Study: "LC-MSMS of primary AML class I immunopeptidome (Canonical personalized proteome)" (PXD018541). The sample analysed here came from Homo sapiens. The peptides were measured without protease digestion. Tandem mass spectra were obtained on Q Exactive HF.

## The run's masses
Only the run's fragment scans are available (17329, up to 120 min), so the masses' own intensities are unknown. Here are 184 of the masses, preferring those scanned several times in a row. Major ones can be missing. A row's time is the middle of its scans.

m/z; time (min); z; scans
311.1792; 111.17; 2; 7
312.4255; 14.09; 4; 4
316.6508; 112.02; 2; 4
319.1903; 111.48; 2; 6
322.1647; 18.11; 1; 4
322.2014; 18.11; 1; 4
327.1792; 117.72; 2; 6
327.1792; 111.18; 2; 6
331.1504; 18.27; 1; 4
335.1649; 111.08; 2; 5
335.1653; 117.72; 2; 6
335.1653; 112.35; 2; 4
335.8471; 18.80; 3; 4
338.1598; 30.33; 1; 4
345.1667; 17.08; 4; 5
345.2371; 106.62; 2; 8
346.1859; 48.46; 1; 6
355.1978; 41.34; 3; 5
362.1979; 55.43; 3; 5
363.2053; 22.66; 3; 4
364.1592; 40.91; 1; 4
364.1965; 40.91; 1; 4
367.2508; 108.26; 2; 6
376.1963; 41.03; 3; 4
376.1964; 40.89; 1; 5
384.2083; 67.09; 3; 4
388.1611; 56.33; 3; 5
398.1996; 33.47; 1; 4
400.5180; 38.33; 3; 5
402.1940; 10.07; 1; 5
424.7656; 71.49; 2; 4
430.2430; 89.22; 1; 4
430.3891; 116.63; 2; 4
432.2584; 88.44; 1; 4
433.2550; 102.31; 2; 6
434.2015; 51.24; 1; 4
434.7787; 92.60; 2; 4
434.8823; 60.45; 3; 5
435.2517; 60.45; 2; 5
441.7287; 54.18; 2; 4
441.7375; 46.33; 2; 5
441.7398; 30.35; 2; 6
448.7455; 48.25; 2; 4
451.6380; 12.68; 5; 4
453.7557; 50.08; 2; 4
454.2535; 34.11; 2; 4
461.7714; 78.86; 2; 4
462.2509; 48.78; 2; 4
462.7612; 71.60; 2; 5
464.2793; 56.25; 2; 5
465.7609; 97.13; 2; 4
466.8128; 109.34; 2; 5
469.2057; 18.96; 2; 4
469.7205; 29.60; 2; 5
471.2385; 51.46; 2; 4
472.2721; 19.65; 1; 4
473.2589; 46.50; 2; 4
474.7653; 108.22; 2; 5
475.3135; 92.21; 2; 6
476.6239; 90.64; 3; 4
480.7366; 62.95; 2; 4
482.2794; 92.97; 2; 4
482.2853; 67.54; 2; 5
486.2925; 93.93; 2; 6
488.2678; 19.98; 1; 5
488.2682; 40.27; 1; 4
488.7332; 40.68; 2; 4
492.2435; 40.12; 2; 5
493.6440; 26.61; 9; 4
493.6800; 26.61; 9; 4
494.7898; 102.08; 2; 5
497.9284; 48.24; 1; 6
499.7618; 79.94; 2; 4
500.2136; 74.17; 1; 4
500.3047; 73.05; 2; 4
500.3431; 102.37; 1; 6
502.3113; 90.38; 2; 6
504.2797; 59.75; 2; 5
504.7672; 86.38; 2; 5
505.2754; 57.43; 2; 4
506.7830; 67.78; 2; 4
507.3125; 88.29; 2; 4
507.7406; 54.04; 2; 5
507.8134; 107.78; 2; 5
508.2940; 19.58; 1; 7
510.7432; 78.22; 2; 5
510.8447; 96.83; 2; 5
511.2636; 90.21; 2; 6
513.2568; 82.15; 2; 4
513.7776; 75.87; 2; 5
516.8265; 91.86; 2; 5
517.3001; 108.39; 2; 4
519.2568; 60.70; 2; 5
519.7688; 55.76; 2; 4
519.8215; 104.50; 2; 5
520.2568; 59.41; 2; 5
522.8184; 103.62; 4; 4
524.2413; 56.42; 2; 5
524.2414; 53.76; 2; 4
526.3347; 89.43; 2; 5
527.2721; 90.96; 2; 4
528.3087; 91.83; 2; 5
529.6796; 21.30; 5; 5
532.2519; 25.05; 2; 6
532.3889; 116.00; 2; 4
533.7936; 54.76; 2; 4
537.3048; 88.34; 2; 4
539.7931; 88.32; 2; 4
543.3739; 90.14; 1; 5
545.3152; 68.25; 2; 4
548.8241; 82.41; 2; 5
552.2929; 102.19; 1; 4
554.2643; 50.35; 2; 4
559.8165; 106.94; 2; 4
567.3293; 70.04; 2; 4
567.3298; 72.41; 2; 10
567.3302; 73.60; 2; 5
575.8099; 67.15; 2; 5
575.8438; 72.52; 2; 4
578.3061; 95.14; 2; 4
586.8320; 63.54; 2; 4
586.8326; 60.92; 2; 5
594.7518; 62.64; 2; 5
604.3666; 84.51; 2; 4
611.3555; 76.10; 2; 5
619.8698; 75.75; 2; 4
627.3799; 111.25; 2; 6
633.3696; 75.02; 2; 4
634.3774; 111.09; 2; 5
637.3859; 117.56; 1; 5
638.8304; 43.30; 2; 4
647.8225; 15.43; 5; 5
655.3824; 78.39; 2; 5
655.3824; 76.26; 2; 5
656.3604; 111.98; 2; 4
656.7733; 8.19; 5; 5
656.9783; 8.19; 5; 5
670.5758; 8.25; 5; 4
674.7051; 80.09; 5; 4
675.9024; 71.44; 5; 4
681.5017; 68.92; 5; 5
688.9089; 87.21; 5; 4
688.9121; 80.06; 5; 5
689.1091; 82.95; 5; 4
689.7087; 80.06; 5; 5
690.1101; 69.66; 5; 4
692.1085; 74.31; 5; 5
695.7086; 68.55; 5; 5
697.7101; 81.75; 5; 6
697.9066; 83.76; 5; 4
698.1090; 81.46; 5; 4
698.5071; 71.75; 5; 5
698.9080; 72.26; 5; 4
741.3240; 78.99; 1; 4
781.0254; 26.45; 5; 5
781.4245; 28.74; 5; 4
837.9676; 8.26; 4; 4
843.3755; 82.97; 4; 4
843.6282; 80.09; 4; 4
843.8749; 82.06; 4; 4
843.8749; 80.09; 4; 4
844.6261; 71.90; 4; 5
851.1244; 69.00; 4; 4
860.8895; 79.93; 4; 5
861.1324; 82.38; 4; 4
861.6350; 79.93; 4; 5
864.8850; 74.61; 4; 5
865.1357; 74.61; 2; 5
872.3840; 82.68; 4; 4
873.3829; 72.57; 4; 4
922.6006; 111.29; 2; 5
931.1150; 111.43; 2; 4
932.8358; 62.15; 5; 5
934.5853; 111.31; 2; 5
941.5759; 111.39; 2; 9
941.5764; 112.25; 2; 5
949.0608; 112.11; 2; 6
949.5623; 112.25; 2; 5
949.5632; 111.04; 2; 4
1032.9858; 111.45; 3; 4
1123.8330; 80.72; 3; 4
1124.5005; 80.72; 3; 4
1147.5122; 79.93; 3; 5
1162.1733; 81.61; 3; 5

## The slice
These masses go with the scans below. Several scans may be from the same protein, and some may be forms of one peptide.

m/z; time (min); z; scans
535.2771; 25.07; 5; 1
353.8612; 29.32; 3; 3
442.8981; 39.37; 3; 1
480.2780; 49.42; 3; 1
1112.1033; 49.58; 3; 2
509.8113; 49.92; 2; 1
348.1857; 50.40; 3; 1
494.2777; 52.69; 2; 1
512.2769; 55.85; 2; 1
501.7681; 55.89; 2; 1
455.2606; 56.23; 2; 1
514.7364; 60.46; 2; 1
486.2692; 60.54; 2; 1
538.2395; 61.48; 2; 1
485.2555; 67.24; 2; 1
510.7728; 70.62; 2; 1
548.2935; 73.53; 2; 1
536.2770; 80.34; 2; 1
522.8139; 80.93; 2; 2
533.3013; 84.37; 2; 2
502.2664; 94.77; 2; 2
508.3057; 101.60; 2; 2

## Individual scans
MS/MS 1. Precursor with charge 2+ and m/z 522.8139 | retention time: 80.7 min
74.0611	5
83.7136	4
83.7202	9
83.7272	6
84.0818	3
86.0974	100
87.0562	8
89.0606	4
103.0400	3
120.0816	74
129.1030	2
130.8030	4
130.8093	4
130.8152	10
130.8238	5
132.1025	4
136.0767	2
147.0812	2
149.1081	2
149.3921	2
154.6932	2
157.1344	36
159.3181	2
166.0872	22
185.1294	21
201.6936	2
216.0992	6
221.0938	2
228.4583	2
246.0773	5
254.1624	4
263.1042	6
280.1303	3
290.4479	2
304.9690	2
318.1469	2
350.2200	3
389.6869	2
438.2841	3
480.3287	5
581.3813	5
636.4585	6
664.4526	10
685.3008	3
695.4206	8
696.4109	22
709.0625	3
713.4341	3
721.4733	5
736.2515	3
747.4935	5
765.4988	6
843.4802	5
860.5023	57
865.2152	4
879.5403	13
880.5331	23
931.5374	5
Possible identities:
  IAPRILTNF: secure, 99%
Assigned peaks: immonium L/I (86.10), immonium F (120.08), y7 (860.50), a2 (157.13), y1 (166.09), b2 (185.13), b8 (879.54), b6 (664.45), int. PRILTN (695.42), immonium N (87.06), a6 (636.46), y2-NH3 (263.10), int. TN (216.10), b7 (765.50), int. PRILT (581.38), y7-NH3 (843.48), int. PRIL (480.33), immonium T (74.06), y8 (931.54), b7-H2O (747.49), int. PR (254.16), b4 (438.28), y2 (280.13)

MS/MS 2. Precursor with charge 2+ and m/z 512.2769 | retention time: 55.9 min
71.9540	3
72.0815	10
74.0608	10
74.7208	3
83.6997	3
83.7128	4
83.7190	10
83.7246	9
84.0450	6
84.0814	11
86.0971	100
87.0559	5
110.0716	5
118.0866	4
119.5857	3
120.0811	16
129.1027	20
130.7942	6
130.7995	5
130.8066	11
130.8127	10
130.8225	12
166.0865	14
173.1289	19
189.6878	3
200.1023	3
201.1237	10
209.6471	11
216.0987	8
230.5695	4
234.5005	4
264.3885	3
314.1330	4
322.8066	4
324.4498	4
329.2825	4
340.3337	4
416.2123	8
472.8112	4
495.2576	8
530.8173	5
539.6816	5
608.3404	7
Possible identities:
  ISTNLKNSF: favoured, 65%
Assigned peaks: immonium L/I (86.10), a2 (173.13), immonium F (120.08), y1 (166.09), immonium K-NH3 (84.08), immonium T (74.06), b2 (201.12), y4 (495.26), int. TN (216.10), b4 (416.21), y5 (608.34), immonium N (87.06)

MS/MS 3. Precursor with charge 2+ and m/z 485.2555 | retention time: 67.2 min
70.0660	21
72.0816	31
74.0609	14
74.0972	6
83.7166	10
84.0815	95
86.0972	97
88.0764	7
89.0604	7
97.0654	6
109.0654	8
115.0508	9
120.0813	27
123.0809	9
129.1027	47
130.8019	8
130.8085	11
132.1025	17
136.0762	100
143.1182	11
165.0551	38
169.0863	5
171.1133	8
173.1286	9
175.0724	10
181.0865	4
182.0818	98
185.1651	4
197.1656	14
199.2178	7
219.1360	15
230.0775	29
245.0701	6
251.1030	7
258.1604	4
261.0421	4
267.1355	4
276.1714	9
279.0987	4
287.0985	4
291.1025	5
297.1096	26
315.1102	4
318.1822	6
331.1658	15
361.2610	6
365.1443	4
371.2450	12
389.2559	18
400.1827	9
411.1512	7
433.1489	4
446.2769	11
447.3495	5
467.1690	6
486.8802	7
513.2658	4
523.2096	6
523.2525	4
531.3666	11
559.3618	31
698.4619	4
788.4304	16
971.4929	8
Possible identities:
  KFIGIGGDY: secure, 99%
Assigned peaks: immonium Y (136.08), y1 (182.08), immonium L/I (86.10), immonium K-NH3 (84.08), b5 (559.36), int. GGD (230.08), immonium F (120.08), y2 (297.11), b3 (389.26), b8 (788.43), b3-H2O (371.25), b4 (446.28), int. IG-CO (143.12), a5 (531.37), b2 (276.17), int. GG (115.05), int. IG (171.11), y4 (411.15), int. FIG (318.18), a3 (361.26), b2-H2O (258.16), y2-H2O (279.10)

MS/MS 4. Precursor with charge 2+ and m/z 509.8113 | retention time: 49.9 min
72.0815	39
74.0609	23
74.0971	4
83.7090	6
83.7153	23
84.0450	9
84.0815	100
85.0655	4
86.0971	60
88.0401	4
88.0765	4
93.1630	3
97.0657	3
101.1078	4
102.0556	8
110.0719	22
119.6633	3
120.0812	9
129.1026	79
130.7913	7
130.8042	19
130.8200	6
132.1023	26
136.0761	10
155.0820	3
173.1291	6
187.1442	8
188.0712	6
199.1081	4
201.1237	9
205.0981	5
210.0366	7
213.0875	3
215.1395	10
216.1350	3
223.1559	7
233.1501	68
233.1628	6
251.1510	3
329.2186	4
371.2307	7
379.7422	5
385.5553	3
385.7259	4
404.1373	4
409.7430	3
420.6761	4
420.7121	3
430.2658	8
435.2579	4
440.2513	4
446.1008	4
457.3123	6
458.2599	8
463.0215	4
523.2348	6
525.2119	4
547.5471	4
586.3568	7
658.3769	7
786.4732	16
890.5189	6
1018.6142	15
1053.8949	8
Possible identities:
  KSLKETVTL: secure, 99%
Assigned peaks: immonium K-NH3 (84.08), y2 (233.15), immonium L/I (86.10), immonium V (72.08), y1 (132.10), immonium T (74.06), b7 (786.47), p (1018.61), y2-H2O (215.14), immonium E-H2O (84.05), immonium E (102.06), int. SLKE (458.26), int. LKE (371.23), b5 (586.36), b4 (457.31), y8 (890.52), b2-NH3 (199.11), b8-H2O++ (435.26), b3 (329.22), a1 (101.11), b2 (216.14)

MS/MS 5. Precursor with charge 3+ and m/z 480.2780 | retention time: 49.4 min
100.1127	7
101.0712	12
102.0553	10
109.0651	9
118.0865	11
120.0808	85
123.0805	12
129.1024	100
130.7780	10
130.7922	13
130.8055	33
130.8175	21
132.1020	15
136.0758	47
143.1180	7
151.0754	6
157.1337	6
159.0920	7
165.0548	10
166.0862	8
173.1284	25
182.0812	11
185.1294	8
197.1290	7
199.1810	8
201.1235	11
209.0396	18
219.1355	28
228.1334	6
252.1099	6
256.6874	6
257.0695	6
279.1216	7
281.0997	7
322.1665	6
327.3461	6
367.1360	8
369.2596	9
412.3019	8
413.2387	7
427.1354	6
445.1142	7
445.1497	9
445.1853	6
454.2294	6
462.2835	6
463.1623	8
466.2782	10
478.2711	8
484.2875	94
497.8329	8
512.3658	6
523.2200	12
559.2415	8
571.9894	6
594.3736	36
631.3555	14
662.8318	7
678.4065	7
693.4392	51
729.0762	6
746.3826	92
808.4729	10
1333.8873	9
Possible identities:
  RVLDFDVKRKY: secure, 99%
Assigned peaks: b4 (484.29), b6 (746.38), b2-NH3++ (120.08), y5 (693.44), immonium Y (136.08), y4 (594.37), b5 (631.36), y1 (182.08), y6 (808.47), y3 (466.28), b3 (369.26), y7++ (478.27), int. VKRK (512.37)

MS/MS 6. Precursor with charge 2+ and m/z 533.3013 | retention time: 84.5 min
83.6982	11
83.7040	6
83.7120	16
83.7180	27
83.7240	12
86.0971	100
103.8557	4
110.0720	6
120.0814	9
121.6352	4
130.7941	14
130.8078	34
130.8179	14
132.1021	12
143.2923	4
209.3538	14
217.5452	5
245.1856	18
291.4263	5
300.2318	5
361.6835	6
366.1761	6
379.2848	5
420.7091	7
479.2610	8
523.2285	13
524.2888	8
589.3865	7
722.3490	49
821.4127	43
Possible identities:
  IHDIENVLL: secure, 99%
Assigned peaks: immonium L/I (86.10), b6 (722.35), b7 (821.41), y2 (245.19), y1 (132.10), p-H2O++ (524.29), b4 (479.26), b6++ (361.68), b3 (366.18), immonium H (110.07)

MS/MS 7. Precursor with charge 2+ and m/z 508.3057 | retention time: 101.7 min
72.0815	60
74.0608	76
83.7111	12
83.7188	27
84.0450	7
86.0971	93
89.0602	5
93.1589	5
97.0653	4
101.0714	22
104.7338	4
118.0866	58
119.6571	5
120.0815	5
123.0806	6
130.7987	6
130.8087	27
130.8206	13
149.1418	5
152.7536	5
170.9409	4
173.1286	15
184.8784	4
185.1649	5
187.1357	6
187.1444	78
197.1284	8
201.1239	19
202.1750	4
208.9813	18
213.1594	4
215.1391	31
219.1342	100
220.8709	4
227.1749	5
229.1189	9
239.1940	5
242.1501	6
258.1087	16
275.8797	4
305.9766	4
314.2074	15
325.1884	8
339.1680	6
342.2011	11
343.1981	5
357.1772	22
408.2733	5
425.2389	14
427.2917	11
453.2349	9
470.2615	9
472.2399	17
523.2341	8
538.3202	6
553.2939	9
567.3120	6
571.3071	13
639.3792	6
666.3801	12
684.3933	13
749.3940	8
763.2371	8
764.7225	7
Possible identities:
  TLQEVLLTV: secure, 99%
Assigned peaks: y2 (219.13), immonium L/I (86.10), a2 (187.14), a1 (74.06), immonium V (72.08), y1 (118.09), b2 (215.14), immonium Q (101.07), int. QEV (357.18), y2-H2O (201.12), b4 (472.24), int. QE (258.11), y3-H2O (314.21), b6 (684.39), b5 (571.31), b6-H2O (666.38), int. EVL (342.20), y4-H2O (427.29), b5-H2O (553.29), int. LQEV (470.26), int. EV (229.12), b2-H2O (197.13), b3-H2O (325.19), immonium E-H2O (84.05), int. LQ (242.15), int. QEV-H2O (339.17), int. LL (227.17), b3 (343.20), int. VL-CO (185.16), int. VL (213.16)

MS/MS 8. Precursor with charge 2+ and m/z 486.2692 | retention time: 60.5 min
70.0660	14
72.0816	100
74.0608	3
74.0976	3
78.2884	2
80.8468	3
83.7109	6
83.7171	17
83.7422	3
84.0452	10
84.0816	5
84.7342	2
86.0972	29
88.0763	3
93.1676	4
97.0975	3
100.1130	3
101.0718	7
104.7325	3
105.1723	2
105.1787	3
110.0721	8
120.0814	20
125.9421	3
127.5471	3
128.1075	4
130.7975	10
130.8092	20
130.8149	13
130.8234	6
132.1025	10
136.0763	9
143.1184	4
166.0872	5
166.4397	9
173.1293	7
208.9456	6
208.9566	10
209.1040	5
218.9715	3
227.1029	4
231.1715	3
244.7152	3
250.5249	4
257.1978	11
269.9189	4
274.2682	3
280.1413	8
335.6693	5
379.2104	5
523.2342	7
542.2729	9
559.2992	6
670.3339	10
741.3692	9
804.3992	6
Possible identities:
  AHAVYQAVL: secure, 99%
Assigned peaks: immonium V (72.08), immonium L/I (86.10), immonium Q-NH3 (84.05), b6 (670.33), y1 (132.10), b5 (542.27), b7 (741.37), immonium Y (136.08), b3 (280.14), immonium H (110.07), immonium Q (101.07), b2 (209.10), b6++ (335.67), b4 (379.21), y2 (231.17)

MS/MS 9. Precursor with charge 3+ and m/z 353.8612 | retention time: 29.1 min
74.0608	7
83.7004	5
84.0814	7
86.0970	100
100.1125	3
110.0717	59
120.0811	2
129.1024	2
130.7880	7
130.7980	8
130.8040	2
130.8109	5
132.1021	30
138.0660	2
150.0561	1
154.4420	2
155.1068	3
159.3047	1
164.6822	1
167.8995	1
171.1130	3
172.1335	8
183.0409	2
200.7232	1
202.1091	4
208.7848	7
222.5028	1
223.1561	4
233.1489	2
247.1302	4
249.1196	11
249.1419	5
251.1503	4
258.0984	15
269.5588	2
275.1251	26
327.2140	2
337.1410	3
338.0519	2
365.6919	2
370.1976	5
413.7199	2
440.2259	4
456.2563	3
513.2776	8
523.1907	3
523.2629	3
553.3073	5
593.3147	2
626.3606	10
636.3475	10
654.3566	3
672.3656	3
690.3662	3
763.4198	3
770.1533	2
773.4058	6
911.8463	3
Possible identities:
  HHIGREPTL: secure, 99%
Assigned peaks: immonium L/I (86.10), immonium H (110.07), y1 (132.10), b2 (275.13), immonium T (74.06), b3-H2O (370.20), a2 (247.13), int. GREP (440.23), int. HI (251.15), int. HI-CO (223.16), int. IG (171.11), y6-H2O (654.36), int. IGRE (456.26), y6 (672.37), b6++ (365.69), b2++ (138.07), int. IGR (327.21), y2 (233.15)

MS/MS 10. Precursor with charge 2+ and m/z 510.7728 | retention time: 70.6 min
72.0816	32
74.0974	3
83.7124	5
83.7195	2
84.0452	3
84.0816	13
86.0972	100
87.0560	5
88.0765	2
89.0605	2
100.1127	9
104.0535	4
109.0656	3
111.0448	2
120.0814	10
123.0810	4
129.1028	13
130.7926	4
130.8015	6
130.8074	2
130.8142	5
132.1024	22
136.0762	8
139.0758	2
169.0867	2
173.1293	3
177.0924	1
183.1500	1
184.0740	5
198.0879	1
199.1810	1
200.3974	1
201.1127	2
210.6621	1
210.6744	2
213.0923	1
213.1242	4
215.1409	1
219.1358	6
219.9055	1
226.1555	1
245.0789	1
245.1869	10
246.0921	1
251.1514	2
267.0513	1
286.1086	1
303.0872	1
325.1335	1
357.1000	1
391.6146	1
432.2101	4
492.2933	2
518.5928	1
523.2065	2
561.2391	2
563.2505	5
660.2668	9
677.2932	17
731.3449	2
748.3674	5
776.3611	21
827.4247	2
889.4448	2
Possible identities:
  KSSEMNVLI: secure, 99%
Assigned peaks: immonium L/I (86.10), immonium V (72.08), y1 (132.10), b7 (776.36), b6 (677.29), immonium K-NH3 (84.08), y2 (245.19), b6-NH3 (660.27), immonium N (87.06), b5 (563.25), a7 (748.37), immonium M (104.05), b4 (432.21), immonium E-H2O (84.05), b8 (889.44), int. MN (246.09)

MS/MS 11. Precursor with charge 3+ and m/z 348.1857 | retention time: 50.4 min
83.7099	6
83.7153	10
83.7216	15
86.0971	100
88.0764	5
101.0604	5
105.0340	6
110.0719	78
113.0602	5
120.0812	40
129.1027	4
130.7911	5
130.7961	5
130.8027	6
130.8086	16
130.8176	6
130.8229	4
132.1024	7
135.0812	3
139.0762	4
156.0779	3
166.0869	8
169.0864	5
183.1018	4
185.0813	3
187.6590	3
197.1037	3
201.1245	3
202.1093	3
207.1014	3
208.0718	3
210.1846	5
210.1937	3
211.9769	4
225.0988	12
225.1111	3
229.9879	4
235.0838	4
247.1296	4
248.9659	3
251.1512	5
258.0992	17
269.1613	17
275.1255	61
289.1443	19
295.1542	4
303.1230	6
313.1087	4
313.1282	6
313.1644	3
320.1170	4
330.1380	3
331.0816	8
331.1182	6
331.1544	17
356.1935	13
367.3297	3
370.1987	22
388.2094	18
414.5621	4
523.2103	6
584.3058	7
Possible identities:
  HHLADLSHL: secure, 99%
Assigned peaks: immonium L/I (86.10), immonium H (110.07), b2 (275.13), b3-H2O (370.20), b3 (388.21), y2 (269.16), y3 (356.19), int. SH (225.10), y1 (132.10), y5 (584.31), y2-H2O (251.15), a2 (247.13), int. LS (201.12), int. SH-CO (197.10)

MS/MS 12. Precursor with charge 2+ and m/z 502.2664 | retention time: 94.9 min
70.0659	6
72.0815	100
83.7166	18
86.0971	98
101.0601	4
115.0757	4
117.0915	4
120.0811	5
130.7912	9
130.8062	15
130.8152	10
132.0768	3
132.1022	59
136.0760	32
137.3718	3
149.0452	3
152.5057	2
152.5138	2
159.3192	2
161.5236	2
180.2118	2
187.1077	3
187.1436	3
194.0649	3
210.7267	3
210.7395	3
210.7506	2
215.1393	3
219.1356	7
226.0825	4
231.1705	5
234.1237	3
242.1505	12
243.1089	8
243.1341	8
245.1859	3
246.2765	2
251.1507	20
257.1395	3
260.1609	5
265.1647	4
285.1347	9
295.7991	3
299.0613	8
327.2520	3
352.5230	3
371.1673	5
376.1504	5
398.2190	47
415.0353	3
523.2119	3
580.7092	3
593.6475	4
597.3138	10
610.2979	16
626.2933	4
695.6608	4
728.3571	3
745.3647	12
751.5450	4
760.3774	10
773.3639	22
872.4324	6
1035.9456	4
Possible identities:
  LHFPDYVL: secure, 99%
Assigned peaks: immonium V (72.08), immonium L/I (86.10), y1 (132.10), b3 (398.22), immonium Y (136.08), b6 (773.36), b2 (251.15), b5 (610.30), a6 (745.36), int. HF (285.13), immonium P (70.07), b7 (872.43), immonium F (120.08), y2 (231.17), int. PDY (376.15), int. HF-CO (257.14)

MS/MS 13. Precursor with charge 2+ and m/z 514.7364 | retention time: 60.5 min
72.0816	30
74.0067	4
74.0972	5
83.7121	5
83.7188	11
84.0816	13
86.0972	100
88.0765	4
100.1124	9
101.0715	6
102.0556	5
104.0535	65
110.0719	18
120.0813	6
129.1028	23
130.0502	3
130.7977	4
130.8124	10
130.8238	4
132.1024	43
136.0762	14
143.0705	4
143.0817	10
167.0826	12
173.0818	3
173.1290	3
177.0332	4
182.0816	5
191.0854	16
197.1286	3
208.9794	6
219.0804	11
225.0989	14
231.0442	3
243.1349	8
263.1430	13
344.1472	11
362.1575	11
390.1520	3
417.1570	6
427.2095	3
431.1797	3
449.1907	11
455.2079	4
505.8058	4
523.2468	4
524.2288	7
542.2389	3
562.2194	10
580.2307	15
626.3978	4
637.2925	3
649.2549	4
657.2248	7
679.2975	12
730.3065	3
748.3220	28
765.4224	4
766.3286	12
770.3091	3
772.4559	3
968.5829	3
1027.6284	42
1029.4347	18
Possible identities:
  SHHSMVSML: secure, 99%
Assigned peaks: immonium L/I (86.10), immonium M (104.05), y1 (132.10), immonium V (72.08), b7-H2O (748.32), immonium H (110.07), int. SM-CO (191.09), b5 (580.23), b2 (225.10), y2 (263.14), b6 (679.30), b7 (766.33), int. SM (219.08), b3 (362.16), b3-H2O (344.15), b4 (449.19), b5-H2O (562.22), int. HSMV (455.21), b4-H2O (431.18)

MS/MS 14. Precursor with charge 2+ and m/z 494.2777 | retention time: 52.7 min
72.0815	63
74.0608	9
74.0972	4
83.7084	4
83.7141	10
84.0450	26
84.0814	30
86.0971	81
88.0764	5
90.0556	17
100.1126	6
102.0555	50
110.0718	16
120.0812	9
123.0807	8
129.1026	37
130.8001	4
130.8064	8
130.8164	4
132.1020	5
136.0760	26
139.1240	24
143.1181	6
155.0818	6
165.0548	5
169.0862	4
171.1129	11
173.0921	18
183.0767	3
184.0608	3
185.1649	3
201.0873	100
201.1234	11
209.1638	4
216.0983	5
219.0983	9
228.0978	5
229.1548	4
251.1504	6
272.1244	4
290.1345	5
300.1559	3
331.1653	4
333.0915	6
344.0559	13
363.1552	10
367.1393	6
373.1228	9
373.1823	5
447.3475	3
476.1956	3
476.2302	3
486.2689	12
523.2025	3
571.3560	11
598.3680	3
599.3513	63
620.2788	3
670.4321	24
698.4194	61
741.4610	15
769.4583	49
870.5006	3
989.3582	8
Possible identities:
  TRDLIVAEA: secure, 99%
Assigned peaks: y2-H2O (201.09), immonium L/I (86.10), immonium V (72.08), b5 (599.35), b6 (698.42), immonium E (102.06), b7 (769.46), immonium E-H2O (84.05), y1 (90.06), a7 (741.46), b4 (486.27), a5 (571.36), int. VA (171.11), a1 (74.06), y2 (219.10), int. VA-CO (143.12), b3 (373.18), y3 (290.13), y3-H2O (272.12), int. VAE (300.16)

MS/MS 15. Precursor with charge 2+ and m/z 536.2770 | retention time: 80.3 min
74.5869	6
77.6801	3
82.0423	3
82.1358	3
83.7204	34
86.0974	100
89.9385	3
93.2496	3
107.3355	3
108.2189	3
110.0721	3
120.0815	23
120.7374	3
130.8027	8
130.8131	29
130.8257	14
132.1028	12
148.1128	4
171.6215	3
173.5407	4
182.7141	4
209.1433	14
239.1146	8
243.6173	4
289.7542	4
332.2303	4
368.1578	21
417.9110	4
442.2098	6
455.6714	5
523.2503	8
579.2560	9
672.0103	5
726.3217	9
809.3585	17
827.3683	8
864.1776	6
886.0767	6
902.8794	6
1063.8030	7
Possible identities:
  THEPNFTII: secure, 99%
Assigned peaks: immonium L/I (86.10), immonium F (120.08), b3 (368.16), b7-H2O (809.36), y1 (132.10), b5 (579.26), b6 (726.32), b2 (239.11), b7 (827.37), immonium H (110.07)

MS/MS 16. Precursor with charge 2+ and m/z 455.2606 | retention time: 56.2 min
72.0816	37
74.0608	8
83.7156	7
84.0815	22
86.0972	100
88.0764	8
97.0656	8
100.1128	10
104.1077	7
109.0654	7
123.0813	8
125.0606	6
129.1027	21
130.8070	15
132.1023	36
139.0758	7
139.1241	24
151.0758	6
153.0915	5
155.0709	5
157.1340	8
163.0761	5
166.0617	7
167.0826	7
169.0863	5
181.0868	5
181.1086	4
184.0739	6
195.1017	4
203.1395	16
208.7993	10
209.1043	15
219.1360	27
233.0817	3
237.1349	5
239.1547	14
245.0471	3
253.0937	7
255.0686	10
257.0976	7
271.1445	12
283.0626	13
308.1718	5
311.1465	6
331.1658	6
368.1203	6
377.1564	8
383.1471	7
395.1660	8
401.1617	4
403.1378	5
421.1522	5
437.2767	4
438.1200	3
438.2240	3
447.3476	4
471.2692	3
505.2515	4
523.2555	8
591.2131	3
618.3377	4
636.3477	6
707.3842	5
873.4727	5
Possible identities:
  VHAQSLAAL: secure, 99%
Assigned peaks: immonium L/I (86.10), immonium V (72.08), y1 (132.10), y2 (203.14), b6 (636.35), b2 (237.13), b7 (707.38), b3 (308.17), b5-H2O (505.25), b6-H2O (618.34)

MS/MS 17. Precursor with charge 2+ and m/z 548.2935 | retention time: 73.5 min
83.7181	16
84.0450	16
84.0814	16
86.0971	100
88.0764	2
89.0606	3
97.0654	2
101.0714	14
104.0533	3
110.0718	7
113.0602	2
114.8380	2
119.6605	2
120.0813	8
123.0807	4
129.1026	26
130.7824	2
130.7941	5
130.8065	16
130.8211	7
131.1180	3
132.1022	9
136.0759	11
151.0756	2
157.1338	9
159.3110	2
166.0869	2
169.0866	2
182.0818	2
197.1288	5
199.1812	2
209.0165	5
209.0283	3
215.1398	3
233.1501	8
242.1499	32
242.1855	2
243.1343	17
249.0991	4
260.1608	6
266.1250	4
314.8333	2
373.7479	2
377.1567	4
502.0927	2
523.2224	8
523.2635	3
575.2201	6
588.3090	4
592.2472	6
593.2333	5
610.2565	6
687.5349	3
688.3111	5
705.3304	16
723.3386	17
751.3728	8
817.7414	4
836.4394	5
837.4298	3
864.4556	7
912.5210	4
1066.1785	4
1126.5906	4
Possible identities:
  QHQESIIQL: secure, 99%
Assigned peaks: immonium L/I (86.10), y2-H2O (242.15), y2-NH3 (243.13), b6 (723.34), b6-H2O (705.33), immonium E-H2O (84.05), a1 (101.07), y1 (132.10), b4 (523.22), immonium H (110.07), b5 (610.26), y2 (260.16), b5-H2O (592.25), b7 (836.44), b5-NH3 (593.23), b2 (266.13), b3-NH3 (377.16), b2-NH3 (249.10)

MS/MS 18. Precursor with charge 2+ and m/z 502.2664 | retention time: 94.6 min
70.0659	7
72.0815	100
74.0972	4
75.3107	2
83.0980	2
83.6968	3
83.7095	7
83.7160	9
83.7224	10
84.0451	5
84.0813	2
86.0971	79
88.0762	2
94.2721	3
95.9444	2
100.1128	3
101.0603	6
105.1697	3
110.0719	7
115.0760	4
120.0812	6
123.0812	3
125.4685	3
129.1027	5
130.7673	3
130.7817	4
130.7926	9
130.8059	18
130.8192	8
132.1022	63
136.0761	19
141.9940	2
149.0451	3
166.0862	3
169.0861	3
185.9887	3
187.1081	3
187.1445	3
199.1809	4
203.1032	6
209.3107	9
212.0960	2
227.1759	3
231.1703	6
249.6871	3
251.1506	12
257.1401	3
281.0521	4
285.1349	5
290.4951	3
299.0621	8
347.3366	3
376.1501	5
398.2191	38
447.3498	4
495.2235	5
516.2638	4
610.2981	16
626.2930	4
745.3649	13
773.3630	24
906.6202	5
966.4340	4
The same precursor as scan 12 and at about the same time. Recurring here: that scan's b2, b3, b5, b6, y1 and y2.
Possible identities:
  LHFPDYVL: probable, 95%
Assigned peaks: immonium V (72.08), immonium L/I (86.10), y1 (132.10), b3 (398.22), b6 (773.36), immonium Y (136.08), b5 (610.30), a6 (745.36), b2 (251.15), immonium H (110.07), immonium P (70.07), immonium F (120.08), y2 (231.17), int. PDY (376.15), int. HF (285.13), int. HF-CO (257.14)

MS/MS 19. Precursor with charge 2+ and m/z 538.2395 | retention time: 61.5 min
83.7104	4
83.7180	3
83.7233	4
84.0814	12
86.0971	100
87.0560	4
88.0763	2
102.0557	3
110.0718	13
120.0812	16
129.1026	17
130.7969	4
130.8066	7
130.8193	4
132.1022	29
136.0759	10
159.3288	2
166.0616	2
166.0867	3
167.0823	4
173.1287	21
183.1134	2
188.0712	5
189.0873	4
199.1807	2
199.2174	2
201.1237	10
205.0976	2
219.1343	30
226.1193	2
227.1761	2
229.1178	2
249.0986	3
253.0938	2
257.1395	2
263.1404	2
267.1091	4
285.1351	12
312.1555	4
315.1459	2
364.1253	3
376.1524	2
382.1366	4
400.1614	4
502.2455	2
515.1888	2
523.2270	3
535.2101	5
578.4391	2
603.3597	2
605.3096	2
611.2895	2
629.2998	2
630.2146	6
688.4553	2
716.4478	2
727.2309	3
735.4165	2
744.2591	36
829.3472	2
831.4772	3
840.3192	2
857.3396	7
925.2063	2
Possible identities:
  FHDDDNLSL: secure, 99%
Assigned peaks: immonium L/I (86.10), b6 (744.26), y2 (219.13), y1 (132.10), immonium F (120.08), immonium H (110.07), b2 (285.14), y2-H2O (201.12), b7 (857.34), b5 (630.21), immonium N (87.06), b3 (400.16), b6-NH3 (727.23), a7 (829.35), b4 (515.19), a2 (257.14), b7-NH3 (840.32), int. HD (253.09)

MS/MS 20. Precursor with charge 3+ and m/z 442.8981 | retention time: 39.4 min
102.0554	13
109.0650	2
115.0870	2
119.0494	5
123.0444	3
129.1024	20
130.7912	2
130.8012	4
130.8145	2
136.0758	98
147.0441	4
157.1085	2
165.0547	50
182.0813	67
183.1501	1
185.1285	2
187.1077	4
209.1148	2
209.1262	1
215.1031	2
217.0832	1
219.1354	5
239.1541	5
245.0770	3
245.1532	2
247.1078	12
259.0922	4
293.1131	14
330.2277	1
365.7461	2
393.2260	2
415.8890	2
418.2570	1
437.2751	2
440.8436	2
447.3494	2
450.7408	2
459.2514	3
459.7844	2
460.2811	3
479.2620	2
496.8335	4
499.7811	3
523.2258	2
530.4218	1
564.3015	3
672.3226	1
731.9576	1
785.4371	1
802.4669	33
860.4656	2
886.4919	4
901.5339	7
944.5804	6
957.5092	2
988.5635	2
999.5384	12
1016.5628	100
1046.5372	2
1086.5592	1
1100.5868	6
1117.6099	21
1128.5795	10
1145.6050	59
Possible identities:
  RFRKVDVDEY: secure, 99%
Assigned peaks: b8 (1016.56), immonium Y (136.08), y1 (182.08), b9 (1145.61), b6 (802.47), a9 (1117.61), y2-H2O (293.11), immonium E (102.06), b8-NH3 (999.54), b9-NH3 (1128.58), b7 (901.53), int. VD-CO (187.11), int. DE (245.08), b3 (460.28), b8-H2O++ (499.78), b9-H2O++ (564.30), b6-NH3++ (393.23), int. VD (215.10), a8 (988.56), int. DE-CO (217.08), b6-NH3 (785.44)

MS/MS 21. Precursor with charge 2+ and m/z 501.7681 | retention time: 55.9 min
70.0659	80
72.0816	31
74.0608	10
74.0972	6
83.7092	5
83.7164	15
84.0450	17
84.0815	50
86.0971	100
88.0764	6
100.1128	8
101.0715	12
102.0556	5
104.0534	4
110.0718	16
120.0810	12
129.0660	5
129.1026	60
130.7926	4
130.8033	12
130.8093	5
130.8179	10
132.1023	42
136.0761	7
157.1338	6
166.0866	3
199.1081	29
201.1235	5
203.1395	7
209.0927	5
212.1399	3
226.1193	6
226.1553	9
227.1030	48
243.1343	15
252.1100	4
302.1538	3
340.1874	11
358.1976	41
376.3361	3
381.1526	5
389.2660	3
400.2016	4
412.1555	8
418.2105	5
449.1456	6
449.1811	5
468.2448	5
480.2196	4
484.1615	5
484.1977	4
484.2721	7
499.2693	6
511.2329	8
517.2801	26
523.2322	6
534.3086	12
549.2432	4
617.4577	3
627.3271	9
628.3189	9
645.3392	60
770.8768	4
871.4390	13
Possible identities:
  KGMTVQPEL: secure, 98%
Assigned peaks: immonium L/I (86.10), immonium P (70.07), b6 (645.34), immonium K-NH3 (84.08), int. PE (227.10), y1 (132.10), y3 (358.20), immonium V (72.08), int. PE-CO (199.11), b5 (517.28), immonium E-H2O (84.05), y2-H2O (243.13), b8 (871.44), immonium Q (101.07), y3-H2O (340.19), immonium T (74.06), b6-NH3 (628.32), b6-H2O (627.33), b5-H2O (499.27), int. QP (226.12), y4-H2O (468.24), immonium E (102.06), b4 (418.21), int. PE-H2O (209.09), int. TV (201.12), immonium M (104.05), b4-H2O (400.20)

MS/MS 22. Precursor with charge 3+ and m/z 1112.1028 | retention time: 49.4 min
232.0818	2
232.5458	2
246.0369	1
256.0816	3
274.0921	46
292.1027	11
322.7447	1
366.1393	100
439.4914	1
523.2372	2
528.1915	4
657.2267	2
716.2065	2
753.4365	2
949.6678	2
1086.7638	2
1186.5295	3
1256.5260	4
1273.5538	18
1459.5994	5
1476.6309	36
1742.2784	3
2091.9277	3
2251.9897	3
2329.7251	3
Possible identities: none found

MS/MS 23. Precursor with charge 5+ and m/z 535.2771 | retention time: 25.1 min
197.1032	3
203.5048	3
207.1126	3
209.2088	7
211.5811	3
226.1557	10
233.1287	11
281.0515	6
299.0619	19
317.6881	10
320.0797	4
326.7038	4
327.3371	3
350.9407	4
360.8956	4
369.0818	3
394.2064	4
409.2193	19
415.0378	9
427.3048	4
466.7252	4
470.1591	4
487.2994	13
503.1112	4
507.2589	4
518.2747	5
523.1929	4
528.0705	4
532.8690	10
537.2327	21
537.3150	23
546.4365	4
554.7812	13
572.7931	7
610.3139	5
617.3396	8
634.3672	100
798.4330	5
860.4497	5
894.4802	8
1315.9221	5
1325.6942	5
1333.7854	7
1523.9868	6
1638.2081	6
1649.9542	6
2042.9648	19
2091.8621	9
Possible identities: none found

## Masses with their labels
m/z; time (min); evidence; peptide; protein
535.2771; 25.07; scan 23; unassigned; -
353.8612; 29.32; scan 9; HHIGREPTL; PLXND1
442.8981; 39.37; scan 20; RFRKVDVDEY; ARPC5
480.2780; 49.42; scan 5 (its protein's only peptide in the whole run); RVLDFDVKRKY; HUWE1 (rests on one peptide)
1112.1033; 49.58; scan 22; unassigned; -
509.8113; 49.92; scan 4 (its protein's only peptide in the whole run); KSLKETVTL; DPY19L4 (rests on one peptide)
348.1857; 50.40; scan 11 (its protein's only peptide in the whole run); HHLADLSHL; RIMKLB (rests on one peptide)
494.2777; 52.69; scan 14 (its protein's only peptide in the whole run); TRDLIVAEA; RFC5 (rests on one peptide)
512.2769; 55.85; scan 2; ISTNLKNSF (uncertain); CNOT1, if the peptide is right
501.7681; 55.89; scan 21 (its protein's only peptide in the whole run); KGMTVQPEL; NIPAL3 (rests on one peptide)
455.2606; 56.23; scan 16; VHAQSLAAL; XPO6
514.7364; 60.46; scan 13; SHHSMVSML; UBAP2L
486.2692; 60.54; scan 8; AHAVYQAVL; SMG1
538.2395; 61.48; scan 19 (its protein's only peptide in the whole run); FHDDDNLSL; CWF19L2 (rests on one peptide)
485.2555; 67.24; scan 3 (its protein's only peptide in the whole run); KFIGIGGDY; DPEP2 (rests on one peptide)
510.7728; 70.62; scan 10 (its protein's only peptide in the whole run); KSSEMNVLI; CAP1 (rests on one peptide)
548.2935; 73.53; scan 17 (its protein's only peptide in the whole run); QHQESIIQL; SSH1 (rests on one peptide)
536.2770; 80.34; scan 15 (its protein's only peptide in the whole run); THEPNFTII; XRN2 (rests on one peptide)
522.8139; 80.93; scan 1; IAPRILTNF; CNOT1
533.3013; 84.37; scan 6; IHDIENVLL; CALCRL
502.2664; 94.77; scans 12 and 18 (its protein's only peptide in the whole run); LHFPDYVL; KLHL15 (rests on one peptide)
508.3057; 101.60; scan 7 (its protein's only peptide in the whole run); TLQEVLLTV; GZMH (rests on one peptide)